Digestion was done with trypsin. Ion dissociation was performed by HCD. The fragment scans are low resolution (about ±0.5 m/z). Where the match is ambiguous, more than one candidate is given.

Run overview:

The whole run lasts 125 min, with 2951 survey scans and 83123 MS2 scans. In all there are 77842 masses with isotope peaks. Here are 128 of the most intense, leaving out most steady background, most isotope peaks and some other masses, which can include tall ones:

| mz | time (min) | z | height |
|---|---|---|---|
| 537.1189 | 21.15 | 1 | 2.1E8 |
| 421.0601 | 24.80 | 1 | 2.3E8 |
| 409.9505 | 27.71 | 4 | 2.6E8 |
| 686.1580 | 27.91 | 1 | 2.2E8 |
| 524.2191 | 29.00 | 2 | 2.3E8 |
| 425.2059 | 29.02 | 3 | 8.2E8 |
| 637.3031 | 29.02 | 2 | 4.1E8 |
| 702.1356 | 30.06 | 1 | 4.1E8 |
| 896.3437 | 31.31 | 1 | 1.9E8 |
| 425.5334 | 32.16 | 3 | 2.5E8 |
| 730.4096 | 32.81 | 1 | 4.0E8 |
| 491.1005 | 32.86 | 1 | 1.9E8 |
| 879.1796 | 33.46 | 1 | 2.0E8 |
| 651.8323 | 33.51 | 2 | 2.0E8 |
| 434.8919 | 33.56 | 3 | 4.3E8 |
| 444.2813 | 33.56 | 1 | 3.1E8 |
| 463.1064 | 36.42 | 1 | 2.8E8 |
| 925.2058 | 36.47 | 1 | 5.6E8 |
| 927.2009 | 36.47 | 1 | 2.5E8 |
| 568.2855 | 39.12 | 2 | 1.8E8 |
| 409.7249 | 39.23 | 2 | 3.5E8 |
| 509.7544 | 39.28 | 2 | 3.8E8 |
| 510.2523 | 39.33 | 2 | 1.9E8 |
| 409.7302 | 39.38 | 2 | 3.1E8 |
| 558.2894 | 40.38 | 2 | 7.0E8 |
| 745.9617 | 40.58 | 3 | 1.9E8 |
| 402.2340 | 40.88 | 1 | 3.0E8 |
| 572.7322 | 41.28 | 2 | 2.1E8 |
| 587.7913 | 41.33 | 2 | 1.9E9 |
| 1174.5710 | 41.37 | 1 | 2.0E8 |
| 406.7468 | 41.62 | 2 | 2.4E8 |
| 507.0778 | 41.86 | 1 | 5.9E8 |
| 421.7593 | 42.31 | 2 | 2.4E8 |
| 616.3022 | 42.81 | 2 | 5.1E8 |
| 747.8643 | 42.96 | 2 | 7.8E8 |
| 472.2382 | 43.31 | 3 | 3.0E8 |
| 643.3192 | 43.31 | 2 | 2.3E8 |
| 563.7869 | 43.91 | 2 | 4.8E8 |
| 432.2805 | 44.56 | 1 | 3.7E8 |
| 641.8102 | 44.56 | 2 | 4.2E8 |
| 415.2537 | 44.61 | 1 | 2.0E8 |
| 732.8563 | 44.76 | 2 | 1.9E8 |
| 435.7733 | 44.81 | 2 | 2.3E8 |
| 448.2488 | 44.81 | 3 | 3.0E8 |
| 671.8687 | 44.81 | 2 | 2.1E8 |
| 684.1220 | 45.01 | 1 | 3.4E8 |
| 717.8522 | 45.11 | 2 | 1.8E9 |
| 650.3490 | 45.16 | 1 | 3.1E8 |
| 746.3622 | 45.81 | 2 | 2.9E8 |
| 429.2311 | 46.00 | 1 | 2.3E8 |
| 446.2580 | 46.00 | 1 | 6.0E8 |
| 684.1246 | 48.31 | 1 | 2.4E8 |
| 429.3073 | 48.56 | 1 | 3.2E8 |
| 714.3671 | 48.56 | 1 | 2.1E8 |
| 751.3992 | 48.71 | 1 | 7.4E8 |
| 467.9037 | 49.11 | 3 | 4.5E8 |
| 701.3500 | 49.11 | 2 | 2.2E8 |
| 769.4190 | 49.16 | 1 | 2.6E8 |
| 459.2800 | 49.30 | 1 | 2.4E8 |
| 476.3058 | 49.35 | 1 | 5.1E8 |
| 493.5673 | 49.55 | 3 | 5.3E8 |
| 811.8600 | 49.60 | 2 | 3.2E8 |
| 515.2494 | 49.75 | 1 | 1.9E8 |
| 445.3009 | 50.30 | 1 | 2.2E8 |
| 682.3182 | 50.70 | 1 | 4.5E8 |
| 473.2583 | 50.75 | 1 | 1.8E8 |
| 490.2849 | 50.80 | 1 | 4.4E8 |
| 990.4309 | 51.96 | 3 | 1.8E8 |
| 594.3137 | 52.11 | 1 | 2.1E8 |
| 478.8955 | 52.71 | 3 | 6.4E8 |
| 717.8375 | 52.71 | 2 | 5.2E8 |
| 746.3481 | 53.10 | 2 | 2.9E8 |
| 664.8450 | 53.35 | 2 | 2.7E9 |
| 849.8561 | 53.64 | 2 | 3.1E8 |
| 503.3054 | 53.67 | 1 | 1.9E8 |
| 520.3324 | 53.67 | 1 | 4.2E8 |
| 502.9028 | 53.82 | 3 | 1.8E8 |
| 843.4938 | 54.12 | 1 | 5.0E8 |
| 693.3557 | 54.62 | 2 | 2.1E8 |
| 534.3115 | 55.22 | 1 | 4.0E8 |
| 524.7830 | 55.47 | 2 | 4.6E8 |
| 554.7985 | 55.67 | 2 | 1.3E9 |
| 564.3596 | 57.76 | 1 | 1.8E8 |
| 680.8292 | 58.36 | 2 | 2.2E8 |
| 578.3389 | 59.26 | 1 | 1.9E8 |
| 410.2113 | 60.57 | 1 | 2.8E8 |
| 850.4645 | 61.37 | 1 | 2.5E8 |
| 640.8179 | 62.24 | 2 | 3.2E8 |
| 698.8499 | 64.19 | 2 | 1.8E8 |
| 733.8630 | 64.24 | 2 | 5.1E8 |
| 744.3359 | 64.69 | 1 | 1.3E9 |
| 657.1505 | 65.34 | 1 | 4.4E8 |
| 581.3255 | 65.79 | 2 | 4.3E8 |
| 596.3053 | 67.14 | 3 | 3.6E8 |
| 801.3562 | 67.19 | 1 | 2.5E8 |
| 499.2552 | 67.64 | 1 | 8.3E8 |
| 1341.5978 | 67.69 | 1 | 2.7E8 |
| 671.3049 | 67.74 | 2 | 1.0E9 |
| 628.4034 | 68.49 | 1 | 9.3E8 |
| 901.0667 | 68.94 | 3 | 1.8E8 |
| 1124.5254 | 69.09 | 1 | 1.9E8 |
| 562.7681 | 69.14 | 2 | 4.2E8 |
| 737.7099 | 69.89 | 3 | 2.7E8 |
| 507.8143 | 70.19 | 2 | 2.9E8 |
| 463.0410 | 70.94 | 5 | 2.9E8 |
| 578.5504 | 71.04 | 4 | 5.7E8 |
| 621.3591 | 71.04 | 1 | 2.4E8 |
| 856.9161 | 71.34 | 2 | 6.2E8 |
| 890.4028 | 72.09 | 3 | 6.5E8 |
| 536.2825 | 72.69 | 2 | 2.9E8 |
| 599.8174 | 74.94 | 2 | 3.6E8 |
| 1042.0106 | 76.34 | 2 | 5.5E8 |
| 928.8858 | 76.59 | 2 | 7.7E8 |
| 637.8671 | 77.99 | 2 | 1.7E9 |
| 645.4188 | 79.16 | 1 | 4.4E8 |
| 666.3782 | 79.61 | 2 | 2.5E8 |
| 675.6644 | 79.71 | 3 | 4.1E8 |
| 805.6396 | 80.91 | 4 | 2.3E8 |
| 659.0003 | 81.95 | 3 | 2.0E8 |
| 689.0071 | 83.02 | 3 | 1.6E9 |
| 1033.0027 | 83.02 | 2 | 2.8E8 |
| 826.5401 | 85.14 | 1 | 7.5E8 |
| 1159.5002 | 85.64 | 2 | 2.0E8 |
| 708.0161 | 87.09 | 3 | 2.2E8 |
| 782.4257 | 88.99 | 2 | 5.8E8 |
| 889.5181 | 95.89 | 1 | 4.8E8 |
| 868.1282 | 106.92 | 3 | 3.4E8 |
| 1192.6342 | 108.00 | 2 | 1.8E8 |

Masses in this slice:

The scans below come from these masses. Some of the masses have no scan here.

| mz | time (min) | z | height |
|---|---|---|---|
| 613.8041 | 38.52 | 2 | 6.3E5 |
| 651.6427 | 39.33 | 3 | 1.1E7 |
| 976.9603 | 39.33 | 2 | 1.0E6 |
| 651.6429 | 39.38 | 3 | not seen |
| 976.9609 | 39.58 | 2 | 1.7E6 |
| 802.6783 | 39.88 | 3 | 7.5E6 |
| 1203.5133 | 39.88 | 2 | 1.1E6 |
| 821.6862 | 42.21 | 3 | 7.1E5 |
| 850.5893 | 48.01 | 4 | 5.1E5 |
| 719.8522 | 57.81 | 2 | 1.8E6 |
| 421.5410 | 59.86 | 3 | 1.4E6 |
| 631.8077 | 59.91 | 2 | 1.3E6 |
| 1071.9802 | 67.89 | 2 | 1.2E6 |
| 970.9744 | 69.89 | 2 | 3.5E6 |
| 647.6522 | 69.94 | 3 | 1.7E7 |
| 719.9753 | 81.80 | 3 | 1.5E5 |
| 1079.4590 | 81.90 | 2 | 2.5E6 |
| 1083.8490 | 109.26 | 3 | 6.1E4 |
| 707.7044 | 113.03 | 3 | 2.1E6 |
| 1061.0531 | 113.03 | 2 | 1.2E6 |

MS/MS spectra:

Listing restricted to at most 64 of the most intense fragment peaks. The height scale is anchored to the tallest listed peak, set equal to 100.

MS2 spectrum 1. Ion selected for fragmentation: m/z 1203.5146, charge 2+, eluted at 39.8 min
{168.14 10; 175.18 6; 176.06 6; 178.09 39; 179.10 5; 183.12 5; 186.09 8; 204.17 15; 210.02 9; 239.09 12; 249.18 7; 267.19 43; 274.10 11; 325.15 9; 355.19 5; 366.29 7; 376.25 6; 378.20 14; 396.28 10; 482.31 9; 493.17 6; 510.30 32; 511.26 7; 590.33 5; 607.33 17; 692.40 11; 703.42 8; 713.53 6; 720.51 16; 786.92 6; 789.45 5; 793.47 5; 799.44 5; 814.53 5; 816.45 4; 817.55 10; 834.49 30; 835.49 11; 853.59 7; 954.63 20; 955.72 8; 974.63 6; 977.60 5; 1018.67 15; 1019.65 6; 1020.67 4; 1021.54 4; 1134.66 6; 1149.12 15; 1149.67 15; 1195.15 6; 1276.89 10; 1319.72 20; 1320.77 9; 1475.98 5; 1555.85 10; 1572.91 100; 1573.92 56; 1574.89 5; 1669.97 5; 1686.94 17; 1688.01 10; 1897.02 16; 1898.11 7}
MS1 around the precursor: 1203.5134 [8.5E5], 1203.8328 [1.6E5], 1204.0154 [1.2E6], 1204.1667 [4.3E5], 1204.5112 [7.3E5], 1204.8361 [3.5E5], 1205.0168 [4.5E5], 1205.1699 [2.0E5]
What each peak is:
y1 +R	175.18
y3 +SN	376.25
y6 +SSY	713.53
y7 +T	814.53
y8 +C(cam)	974.63
y9 +C(cam)	1134.66
y11 +GQ	1319.72
y13 +GV	1475.98
y14 +P	1572.91
y14^2	786.92
y15 +N	1686.94
y17 +PI	1897.02
b2 +HE	267.19
b3 +E	396.28
b4 +N	510.30
b5 +P	607.33
b6 +I	720.51
b7 +N	834.49
y14-NH3	1555.85
y15-NH3	1669.97
b2-H2O	249.18
b3-H2O	378.20
b4-NH3	493.17
b5-NH3	590.33
b6-NH3	703.42
b7-H2O	816.45
b7-NH3	817.55
a2	239.09
a4	482.31
a6	692.40
b4+i	511.26
b7+i	835.49
y11+i	1320.77
y14+i	1573.92
y15+i	1688.01
y17+i	1898.11
Candidate peptides:
1) HEENPINPGVGQC(cam)C(cam)TSSYSNR [99%]

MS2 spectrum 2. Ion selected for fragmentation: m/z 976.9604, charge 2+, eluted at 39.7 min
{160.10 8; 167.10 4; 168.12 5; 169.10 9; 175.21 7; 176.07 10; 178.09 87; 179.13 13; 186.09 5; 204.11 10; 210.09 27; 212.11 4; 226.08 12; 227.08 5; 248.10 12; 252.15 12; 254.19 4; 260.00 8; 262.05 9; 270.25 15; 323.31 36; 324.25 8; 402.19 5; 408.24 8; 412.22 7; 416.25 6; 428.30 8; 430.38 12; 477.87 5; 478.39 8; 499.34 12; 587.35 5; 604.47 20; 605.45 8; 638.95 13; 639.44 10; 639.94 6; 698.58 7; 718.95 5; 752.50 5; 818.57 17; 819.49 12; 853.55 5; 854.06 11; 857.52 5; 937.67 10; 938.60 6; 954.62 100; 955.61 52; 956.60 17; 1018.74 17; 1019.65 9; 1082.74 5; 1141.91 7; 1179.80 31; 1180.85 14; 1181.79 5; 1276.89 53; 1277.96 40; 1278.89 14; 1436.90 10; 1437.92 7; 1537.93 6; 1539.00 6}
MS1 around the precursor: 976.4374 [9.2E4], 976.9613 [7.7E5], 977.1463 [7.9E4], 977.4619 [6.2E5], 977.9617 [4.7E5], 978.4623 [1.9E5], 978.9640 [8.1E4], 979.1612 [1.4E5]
What each peak is:
y1 +R	175.21
y4 +PGV	428.30
y8	857.52
y9 +P	954.62
y9^2	477.87
y10 +K	1082.74
y11 +P	1179.80
y12 +P	1276.89
y13 +C(cam)	1436.90
y14 +T	1537.93
b2 +SC(cam)	248.10
b4 +PA	416.25
y9-NH3	937.67
y5 or b5-H2O	499.34
y12^2 or b12-H2O^2	638.95
y9-NH3+i	938.60
y9+i	955.61
y11+i	1180.85
y12+i	1277.96
y13+i	1437.92
y14+i	1539.00
Candidate peptides:
1) SC(cam)PATC(cam)PPKPPTC(cam)APGVR [99%]

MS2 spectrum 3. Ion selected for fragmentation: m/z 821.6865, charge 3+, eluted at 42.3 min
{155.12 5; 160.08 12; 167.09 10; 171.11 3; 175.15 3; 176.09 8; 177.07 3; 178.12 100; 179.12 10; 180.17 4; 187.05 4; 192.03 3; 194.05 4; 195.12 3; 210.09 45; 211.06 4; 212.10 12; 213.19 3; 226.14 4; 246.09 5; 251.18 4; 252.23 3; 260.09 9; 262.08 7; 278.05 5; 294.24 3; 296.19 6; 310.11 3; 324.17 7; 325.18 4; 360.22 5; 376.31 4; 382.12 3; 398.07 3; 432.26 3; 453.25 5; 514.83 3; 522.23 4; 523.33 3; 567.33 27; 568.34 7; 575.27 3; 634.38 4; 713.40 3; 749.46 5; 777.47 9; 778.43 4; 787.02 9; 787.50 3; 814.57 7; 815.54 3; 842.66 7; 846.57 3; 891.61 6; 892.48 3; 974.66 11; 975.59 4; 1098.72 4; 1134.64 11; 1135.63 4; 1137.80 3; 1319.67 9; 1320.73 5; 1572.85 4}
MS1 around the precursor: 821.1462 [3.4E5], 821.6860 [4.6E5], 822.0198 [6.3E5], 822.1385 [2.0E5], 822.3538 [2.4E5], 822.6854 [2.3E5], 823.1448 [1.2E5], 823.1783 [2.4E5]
Compared with scan 1, this peptide measures about 57.02 Da heavier. Shared peaks include scan 1's y3, y6, y7, y8, y9, y11, y14 and y14^2. Shifted by that mass: that scan's b2 to 324.17, b3 to 453.25, b4 to 567.33, b6 to 777.47, b7 to 891.61.
What each peak is:
y1 +R	175.15
y3 +SN	376.31
y6 +SSY	713.40
y7 +T	814.57
y8 +C(cam)	974.66
y9 +C(cam)	1134.64
y11 +GQ	1319.67
y14 +PGV	1572.85
y14^2	787.02
b2 +(cam)-HE	324.17
b3 +E	453.25
b4 +N	567.33
b6 +PI	777.47
b7 +N	891.61
a1	167.09
a2	296.19
b4+i	568.34
b6+i	778.43
y7+i	815.54
b7+i	892.48
y8+i	975.59
y9+i	1135.63
y11+i	1320.73
Candidate peptides:
1) (cam)-HEENPINPGVGQC(cam)C(cam)TSSYSNR [55%]
2) H(cam)EENPINPGVGQC(cam)C(cam)TSSYSNR [15%]

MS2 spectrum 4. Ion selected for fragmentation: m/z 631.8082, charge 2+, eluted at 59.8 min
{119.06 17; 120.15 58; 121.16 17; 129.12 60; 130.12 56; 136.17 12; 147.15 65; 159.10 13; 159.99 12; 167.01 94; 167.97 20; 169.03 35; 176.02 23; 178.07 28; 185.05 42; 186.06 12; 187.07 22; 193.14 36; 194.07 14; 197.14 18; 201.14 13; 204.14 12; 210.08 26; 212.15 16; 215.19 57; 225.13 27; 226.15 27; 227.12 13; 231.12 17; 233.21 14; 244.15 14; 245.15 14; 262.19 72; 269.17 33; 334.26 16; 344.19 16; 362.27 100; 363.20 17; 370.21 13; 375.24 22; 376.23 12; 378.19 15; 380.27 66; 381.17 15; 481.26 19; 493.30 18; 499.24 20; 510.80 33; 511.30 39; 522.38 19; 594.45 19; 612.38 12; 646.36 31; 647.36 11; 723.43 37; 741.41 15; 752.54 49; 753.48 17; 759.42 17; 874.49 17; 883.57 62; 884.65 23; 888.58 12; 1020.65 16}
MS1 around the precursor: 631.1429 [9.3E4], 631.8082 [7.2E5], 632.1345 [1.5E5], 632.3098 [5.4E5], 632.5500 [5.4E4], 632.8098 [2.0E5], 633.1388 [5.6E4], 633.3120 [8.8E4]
What each peak is:
y1 +K	147.15
y2 +D	262.19
y3 +L	375.24
y4 +F	522.38
y6 +TE	752.54
y7 +M	883.57
y8 +H	1020.65
y8^2	510.80
b3 +EIH	380.27
b4 +M	511.30
b5 +T	612.38
b6 +E	741.41
b7 +F	888.58
y1-H2O	129.12
y2-H2O	244.15
y2-NH3	245.15
b2-H2O	225.13
b3-H2O	362.27
b4-H2O	493.30
a2	215.19
immonium F	120.15
b3-H2O+i	363.20
b3+i	381.17
y6+i	753.48
y7+i	884.65
Candidate peptides:
1) EIHMTEFLDK [99%]

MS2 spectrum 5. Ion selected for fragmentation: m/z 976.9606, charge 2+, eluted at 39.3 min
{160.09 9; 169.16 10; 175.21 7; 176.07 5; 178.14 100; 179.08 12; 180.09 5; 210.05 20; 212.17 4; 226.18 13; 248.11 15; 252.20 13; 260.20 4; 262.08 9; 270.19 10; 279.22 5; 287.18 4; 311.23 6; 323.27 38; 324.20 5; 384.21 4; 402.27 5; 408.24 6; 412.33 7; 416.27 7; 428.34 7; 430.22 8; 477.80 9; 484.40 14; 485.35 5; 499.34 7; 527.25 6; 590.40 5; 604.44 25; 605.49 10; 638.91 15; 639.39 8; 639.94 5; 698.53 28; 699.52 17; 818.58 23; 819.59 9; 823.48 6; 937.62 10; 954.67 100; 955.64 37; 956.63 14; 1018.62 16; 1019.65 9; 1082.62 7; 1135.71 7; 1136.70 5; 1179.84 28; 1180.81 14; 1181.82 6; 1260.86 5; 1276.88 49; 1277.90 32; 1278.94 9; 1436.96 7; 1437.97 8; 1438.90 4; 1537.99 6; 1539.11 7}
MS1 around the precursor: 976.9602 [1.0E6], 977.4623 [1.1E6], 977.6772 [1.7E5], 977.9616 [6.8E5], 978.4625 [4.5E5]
The same precursor as scan 2 and at about the same time. Shared peaks include scan 2's y1, y4, y9, y9^2, y10, y11, y12 and y14.
What each peak is:
y1 +R	175.21
y4 +PGV	428.34
y9	954.67
y9^2	477.80
y10 +K	1082.62
y11 +P	1179.84
y11^2	590.40
y12 +P	1276.88
y14 +TC(cam)	1537.99
b2 +SC(cam)	248.11
b4 +PA	416.27
y9-NH3	937.62
y12^2 or b12-H2O^2	638.91
y9+i	955.64
y11+i	1180.81
y12+i	1277.90
y14+i	1539.11
Candidate peptides:
1) SC(cam)PATC(cam)PPKPPTC(cam)APGVR [99%]

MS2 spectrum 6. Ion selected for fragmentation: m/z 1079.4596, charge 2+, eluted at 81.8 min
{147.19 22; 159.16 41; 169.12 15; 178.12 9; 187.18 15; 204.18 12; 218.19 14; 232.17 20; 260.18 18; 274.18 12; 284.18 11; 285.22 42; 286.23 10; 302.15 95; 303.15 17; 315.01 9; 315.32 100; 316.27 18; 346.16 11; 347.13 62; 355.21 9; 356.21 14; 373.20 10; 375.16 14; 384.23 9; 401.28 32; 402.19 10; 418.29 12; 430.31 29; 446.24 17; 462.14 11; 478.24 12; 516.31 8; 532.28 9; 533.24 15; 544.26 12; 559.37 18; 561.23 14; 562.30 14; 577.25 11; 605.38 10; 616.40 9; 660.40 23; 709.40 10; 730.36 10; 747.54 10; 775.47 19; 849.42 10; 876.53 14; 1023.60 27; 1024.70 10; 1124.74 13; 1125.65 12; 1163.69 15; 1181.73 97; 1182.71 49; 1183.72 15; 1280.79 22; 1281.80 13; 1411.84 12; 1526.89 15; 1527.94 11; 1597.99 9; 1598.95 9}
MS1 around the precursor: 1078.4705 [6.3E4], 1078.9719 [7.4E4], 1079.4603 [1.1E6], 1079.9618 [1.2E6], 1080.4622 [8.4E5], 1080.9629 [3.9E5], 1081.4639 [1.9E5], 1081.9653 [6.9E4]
What each peak is:
y1 +K	147.19
y2 +A	218.19
y3 +P	315.32
y4 +D	430.31
y5 +E	559.37
y6 +T	660.40
y7 +D	775.47
y8 +T	876.53
y9 +F	1023.60
y10 +T	1124.74
y11 +G	1181.73
y12 +V	1280.79
y13 +M	1411.84
y14 +D	1526.89
b2 +WD	302.15
b3 +V	401.28
b4 +C(cam)	561.23
b2-H2O	284.18
b6-NH3	730.36
a2	274.18
a3	373.20
a4	533.24
b3+i	402.19
y9+i	1024.70
y10+i	1125.65
y11+i	1182.71
y12+i	1281.80
y14+i	1527.94
Candidate peptides:
1) WDVC(cam)ADMVGTFTDTEDPAK [99%]

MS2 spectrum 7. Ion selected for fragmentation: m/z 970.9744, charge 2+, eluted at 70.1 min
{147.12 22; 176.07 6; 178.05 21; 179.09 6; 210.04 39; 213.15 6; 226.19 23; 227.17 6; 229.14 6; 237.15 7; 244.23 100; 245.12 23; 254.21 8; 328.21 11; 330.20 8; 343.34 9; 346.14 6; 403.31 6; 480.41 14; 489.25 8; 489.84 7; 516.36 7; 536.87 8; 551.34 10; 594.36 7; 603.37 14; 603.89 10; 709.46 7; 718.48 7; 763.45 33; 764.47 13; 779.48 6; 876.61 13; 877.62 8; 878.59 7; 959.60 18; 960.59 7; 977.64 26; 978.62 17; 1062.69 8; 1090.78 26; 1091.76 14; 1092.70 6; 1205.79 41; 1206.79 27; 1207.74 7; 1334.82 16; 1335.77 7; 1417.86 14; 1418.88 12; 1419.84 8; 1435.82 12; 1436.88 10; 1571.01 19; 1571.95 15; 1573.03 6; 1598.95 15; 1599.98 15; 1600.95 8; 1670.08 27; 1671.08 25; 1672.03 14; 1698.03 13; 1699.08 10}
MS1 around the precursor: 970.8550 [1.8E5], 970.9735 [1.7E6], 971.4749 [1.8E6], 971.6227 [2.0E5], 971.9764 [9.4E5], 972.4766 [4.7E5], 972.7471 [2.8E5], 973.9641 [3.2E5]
What each peak is:
y1 +K	147.12
y2 +P	244.23
y3 +V	343.34
b2 +RP	254.21
b6	763.45
b7 +L	876.61
b8 +T	977.64
b9 +L	1090.78
b10 +D	1205.79
b10^2	603.37
b11 +E	1334.82
b12 +T	1435.82
b13 +Y	1598.95
b14 +V	1698.03
b2-NH3	237.15
b8-H2O	959.60
b12-H2O	1417.86
a9	1062.69
a2 or y2-H2O	226.19
y14-H2O or a14	1670.08
b6+i	764.47
b7+i	877.62
b8+i	978.62
b9+i	1091.76
b10+i	1206.79
b11+i	1335.77
b12+i	1436.88
b13+i	1599.98
b14+i	1699.08
Candidate peptides:
1) RPC(cam)FSDLTLDETYVPK [99%]

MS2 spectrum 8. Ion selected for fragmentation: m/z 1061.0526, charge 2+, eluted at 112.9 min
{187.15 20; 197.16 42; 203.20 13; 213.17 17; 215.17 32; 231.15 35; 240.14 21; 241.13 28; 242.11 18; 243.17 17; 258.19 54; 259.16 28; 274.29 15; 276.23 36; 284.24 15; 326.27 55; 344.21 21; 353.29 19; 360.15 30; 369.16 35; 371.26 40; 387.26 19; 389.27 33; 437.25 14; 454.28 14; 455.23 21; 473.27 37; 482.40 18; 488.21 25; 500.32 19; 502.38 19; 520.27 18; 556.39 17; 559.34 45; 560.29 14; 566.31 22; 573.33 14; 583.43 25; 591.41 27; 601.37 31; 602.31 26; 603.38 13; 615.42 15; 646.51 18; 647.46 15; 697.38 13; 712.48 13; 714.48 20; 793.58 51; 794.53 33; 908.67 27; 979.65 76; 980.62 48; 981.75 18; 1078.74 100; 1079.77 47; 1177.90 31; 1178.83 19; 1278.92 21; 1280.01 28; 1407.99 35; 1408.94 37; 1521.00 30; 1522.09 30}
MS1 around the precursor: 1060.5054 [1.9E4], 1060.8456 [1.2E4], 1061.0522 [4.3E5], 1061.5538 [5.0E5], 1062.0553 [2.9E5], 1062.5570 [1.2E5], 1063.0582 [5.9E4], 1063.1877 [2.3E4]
What each peak is:
y2 +EK	276.23
y3 +L	389.27
y4 +L	502.38
y5 +G	559.34
y6 +S	646.51
y7 +F	793.58
y8 +D	908.67
y9 +A	979.65
y10 +V	1078.74
y11 +V	1177.90
y12 +T	1278.92
y13 +E	1407.99
y14 +L	1521.00
b2 +IT	215.17
b3 +E	344.21
b4 +E	473.27
b5 +Q	601.37
b6 +L	714.48
b2-H2O	197.16
b3-H2O	326.27
b4-H2O	455.23
b5-H2O	583.43
b6-NH3	697.38
a2	187.15
a5	573.33
y5+i	560.29
y7+i	794.53
y9+i	980.62
y10+i	1079.77
y11+i	1178.83
y13+i	1408.94
y14+i	1522.09
Candidate peptides:
1) ITEEQLETVVADFSGLLEK [99%]

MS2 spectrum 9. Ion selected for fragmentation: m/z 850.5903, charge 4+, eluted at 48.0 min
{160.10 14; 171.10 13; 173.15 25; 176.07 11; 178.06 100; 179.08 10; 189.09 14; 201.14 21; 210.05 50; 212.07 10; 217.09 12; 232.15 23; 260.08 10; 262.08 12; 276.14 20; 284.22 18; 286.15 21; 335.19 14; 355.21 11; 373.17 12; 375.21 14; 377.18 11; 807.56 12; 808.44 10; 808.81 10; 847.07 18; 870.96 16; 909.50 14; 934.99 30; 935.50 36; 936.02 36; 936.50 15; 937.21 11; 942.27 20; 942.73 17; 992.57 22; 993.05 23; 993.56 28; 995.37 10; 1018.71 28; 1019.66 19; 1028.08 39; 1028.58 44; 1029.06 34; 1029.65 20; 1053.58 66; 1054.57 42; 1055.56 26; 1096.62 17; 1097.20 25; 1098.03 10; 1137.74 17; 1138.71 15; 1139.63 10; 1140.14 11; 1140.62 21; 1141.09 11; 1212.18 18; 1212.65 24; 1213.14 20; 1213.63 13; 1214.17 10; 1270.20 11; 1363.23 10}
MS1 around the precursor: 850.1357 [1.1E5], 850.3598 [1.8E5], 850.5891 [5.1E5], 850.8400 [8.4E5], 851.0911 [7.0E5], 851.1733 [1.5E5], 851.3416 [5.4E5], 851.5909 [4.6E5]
What each peak is:
y2 +C(cam)R	335.19
y8	1053.58
y15^2	934.99
y16^2 +D	992.57
y17^2 +A	1028.08
y18^2 +H	1096.62
y19^2 +S	1140.14
y21^2 +GS	1212.18
y26^3	995.37
b2 +LS	201.14
b3-H2O	284.22
a2	173.15
y8+i	1054.57
Candidate peptides:
1) LSTDC(cam)VDADGSSHADGAEWTRDPC(cam)TAC(cam)EC(cam)R [90%]

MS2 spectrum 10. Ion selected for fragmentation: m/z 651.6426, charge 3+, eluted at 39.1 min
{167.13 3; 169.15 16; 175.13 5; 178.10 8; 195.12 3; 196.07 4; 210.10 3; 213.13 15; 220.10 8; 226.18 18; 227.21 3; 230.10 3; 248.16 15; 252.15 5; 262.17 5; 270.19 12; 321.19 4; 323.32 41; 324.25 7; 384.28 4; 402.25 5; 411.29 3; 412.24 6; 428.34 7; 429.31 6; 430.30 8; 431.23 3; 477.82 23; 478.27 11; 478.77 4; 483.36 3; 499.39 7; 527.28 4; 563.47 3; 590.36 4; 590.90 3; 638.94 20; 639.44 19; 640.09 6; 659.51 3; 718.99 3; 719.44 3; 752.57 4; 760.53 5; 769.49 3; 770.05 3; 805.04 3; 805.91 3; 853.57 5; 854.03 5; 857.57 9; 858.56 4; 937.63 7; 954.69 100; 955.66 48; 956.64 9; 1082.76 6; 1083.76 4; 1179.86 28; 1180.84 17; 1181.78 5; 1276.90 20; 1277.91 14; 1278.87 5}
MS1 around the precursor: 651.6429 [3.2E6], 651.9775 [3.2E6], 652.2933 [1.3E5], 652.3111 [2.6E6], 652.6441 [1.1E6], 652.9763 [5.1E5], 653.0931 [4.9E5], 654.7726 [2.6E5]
Same neutral mass as scan 2, at another charge. Recurring here: scan 2's b2, y4, y8, y9, y9^2, y10, y11 and y12.
What each peak is:
y4	428.34
y5 +A	499.39
y6 +C(cam)	659.51
y7 +T	760.53
y8 +P	857.57
y9 +P	954.69
y9^2	477.82
y10 +K	1082.76
y11 +P	1179.86
y11^2	590.36
y12 +P	1276.90
y14^2 +TC(cam)	769.49
y15^2 +A	805.04
b2 +SC(cam)	248.16
b2-H2O	230.10
a2	220.10
y12^2 or b12-H2O^2	638.94
y8+i	858.56
y9+i	955.66
y10+i	1083.76
y11+i	1180.84
y12+i	1277.91
Candidate peptides:
1) SC(cam)PATC(cam)PPKPPTC(cam)APGVR [99%]

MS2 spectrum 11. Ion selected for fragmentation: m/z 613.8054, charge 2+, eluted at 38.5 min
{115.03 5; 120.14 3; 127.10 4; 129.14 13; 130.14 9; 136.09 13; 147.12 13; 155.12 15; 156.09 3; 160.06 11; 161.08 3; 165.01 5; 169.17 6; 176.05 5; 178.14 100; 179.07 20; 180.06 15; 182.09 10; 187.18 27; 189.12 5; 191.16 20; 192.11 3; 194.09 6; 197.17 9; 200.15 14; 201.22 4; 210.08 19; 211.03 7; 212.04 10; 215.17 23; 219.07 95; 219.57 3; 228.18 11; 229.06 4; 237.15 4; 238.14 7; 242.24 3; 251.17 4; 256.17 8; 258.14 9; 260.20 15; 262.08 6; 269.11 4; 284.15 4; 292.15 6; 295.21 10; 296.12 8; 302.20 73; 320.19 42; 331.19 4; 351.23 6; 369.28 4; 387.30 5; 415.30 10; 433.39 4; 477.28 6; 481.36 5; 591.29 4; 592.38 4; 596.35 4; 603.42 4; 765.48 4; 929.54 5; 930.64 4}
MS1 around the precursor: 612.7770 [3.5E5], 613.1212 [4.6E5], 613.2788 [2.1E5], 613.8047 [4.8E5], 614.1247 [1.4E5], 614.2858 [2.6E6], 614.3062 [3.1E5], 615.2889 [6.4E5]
What each peak is: -
Candidate peptides: unknown

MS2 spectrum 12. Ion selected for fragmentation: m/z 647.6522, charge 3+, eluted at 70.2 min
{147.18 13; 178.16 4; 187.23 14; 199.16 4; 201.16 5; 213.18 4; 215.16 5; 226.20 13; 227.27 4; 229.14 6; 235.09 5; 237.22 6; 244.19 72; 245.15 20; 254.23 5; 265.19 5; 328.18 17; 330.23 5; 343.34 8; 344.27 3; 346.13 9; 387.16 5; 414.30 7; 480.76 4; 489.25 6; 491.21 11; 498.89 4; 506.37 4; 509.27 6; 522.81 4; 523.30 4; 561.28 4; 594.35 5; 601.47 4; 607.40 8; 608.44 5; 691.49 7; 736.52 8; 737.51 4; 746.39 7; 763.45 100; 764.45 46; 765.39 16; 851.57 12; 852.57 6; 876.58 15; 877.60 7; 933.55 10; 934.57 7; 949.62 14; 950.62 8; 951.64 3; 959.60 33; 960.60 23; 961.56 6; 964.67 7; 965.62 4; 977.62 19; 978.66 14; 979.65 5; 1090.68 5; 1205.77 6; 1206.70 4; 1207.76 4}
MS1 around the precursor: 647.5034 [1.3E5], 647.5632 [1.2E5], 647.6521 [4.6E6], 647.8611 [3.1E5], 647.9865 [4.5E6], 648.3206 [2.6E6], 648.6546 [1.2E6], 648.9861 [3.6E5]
Same neutral mass as scan 7, at another charge and at about the same time. Shared peaks include scan 7's b6, b7, b8, b9, b10, y1, y2 and y3.
What each peak is:
y1 +K	147.18
y2 +P	244.19
y3 +V	343.34
y4 +Y	506.37
y5 +T	607.40
y6 +E	736.52
y7 +D	851.57
y8 +L	964.67
b2 +RP	254.23
b3 +C(cam)	414.30
b4 +F	561.28
b6 +SD	763.45
b7 +L	876.58
b8 +T	977.62
b9 +L	1090.68
b10 +D	1205.77
b2-NH3	237.22
b6-NH3	746.39
b8-H2O	959.60
b10-H2O^2	594.35
a8	949.62
a2 or y2-H2O	226.20
y6+i	737.51
b6+i	764.45
y7+i	852.57
b7+i	877.60
b8-H2O+i	960.60
y8+i	965.62
b8+i	978.66
b10+i	1206.70
Candidate peptides:
1) RPC(cam)FSDLTLDETYVPK [99%]

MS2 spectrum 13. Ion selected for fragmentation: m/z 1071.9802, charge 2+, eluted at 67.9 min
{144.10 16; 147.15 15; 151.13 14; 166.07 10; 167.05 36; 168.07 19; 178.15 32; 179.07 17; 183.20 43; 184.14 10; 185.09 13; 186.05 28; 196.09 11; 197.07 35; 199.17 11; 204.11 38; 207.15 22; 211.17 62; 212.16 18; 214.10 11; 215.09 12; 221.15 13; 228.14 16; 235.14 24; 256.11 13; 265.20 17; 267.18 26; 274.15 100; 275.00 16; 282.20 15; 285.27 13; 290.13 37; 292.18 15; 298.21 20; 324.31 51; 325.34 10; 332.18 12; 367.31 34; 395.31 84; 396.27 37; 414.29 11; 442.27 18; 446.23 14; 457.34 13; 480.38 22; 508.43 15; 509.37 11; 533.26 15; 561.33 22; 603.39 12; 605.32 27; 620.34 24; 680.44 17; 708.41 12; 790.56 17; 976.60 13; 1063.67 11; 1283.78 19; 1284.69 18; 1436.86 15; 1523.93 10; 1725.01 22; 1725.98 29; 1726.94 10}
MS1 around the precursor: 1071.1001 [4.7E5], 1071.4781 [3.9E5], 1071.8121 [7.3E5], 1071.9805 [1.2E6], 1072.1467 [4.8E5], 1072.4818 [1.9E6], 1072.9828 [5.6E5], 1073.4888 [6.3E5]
What each peak is: -
Candidate peptides: none found

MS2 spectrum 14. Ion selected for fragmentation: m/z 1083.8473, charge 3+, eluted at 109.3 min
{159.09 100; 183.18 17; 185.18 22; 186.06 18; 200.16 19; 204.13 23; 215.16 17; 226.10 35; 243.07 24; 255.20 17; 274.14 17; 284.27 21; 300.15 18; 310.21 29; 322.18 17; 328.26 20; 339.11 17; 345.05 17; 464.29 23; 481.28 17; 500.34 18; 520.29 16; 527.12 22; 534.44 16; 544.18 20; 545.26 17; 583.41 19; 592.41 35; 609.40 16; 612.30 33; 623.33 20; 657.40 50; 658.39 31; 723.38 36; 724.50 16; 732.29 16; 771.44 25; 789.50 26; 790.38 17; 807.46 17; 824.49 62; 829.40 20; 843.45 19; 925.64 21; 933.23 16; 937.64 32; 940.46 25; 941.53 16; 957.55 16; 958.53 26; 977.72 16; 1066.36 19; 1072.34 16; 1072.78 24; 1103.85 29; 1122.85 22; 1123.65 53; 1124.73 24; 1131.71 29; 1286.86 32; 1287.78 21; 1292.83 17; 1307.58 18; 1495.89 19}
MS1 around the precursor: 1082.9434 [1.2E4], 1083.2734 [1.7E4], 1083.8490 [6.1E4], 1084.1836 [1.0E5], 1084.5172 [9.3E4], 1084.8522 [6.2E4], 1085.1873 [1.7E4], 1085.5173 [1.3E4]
What each peak is:
y2 +YK	310.21
y4 +GN	481.28
y5 +Q	609.40
y6 +N	723.38
y7 +T	824.49
y8 +L	937.64
y9 +W	1123.65
y10 +Y	1286.86
b2 +(cam)-QG	243.07
b7	789.50
y4-NH3	464.29
y5-NH3	592.41
y7-NH3	807.46
b2-NH3	226.10
b6-NH3	657.40
b7-H2O	771.44
b8-NH3	829.40
b9-H2O	957.55
b9-NH3	958.53
b11-NH3	1307.58
a2	215.16
immonium W	159.09
y6+i	724.50
b7+i	790.38
y9+i	1124.73
y10+i	1287.78
Candidate peptides:
1) (cam)-QGFGNIDGEYWLGLENIYWLTNQGNYK [30%]

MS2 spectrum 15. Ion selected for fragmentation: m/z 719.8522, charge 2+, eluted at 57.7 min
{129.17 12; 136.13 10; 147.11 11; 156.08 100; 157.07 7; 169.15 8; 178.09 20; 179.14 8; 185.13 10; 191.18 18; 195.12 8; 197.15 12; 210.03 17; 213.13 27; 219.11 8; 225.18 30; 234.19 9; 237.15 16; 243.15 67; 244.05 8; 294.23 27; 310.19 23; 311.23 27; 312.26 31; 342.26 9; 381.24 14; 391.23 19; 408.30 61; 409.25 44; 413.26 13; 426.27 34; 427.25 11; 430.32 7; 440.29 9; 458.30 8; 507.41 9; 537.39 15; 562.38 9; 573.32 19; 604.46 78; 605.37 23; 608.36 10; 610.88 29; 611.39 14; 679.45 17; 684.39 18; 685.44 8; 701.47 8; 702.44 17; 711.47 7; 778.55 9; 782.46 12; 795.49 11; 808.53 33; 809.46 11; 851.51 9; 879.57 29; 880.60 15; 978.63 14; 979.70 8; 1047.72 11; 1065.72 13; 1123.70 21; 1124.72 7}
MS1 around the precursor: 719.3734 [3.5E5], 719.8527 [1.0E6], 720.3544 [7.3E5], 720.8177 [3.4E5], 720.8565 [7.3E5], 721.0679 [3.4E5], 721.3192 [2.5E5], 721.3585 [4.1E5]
What each peak is:
y1 +H	156.08
y2 +S	243.15
y3 +V	342.26
y7	684.39
y11	1123.70
y11^2	562.38
y12^2 +P	610.88
b2 +FA	219.11
y2-H2O	225.18
y8-NH3	795.49
b8-H2O	808.53
b9-H2O	879.57
a2	191.18
y4 or b4	413.26
y7+i	685.44
b9-H2O+i	880.60
y11+i	1124.72
Candidate peptides:
1) FAPPDVQAAEAVSH [99%]

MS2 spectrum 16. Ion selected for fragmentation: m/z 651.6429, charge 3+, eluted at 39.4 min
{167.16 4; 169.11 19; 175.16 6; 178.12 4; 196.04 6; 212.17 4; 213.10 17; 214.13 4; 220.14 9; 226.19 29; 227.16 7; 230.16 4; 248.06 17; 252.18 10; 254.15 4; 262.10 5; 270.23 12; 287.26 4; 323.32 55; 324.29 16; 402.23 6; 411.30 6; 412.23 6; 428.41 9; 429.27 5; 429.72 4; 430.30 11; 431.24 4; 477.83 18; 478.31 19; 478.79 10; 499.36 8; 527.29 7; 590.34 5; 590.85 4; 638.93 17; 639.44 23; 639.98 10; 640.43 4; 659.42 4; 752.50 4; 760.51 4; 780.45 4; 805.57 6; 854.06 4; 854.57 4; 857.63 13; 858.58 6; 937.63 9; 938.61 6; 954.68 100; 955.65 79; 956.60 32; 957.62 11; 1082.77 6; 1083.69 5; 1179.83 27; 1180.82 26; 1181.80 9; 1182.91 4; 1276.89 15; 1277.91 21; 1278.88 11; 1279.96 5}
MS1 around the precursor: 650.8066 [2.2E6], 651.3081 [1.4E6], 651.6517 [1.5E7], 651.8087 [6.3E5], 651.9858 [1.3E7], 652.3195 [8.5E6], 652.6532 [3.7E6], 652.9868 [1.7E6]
The same neutral mass as scan 5, at another charge and at about the same time. Shared peaks include scan 5's y1, y4, y9, y9^2, y10, y11 and y12.
What each peak is:
y1 +R	175.16
y4 +PGV	428.41
y7 +TC(cam)A	760.51
y8 +P	857.63
y9 +P	954.68
y9^2	477.83
y10 +K	1082.77
y11 +P	1179.83
y12 +P	1276.89
y4-NH3	411.30
y9-NH3	937.63
b2-H2O	230.16
a2	220.14
y12^2 or b12-H2O^2	638.93
y8+i	858.58
y9-NH3+i	938.61
Candidate peptides:
1) SC(cam)PATC(cam)PPKPPTC(cam)APGVR [99%]

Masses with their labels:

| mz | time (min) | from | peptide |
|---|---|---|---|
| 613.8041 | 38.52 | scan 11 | unlabelled |
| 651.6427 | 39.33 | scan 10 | SC(cam)PATC(cam)PPKPPTC(cam)APGVR |
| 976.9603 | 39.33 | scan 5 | SC(cam)PATC(cam)PPKPPTC(cam)APGVR |
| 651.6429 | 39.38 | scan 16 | SC(cam)PATC(cam)PPKPPTC(cam)APGVR |
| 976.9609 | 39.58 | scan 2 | SC(cam)PATC(cam)PPKPPTC(cam)APGVR |
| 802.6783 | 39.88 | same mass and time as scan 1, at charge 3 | HEENPINPGVGQC(cam)C(cam)TSSYSNR |
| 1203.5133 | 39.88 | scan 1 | HEENPINPGVGQC(cam)C(cam)TSSYSNR |
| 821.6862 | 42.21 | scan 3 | (cam)-HEENPINPGVGQC(cam)C(cam)TSSYSNR (uncertain) |
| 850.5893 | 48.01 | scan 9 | LSTDC(cam)VDADGSSHADGAEWTRDPC(cam)TAC(cam)EC(cam)R |
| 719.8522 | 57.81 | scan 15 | FAPPDVQAAEAVSH |
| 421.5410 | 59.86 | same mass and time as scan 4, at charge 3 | EIHMTEFLDK |
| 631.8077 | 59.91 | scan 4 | EIHMTEFLDK |
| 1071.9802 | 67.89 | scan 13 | unlabelled |
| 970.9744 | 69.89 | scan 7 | RPC(cam)FSDLTLDETYVPK |
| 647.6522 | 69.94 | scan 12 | RPC(cam)FSDLTLDETYVPK |
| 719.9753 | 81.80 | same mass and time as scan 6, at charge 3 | WDVC(cam)ADMVGTFTDTEDPAK |
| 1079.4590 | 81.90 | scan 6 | WDVC(cam)ADMVGTFTDTEDPAK |
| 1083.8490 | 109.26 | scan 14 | (cam)-QGFGNIDGEYWLGLENIYWLTNQGNYK (only a guess) |
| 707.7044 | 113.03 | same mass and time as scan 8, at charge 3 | ITEEQLETVVADFSGLLEK |
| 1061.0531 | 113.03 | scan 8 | ITEEQLETVVADFSGLLEK |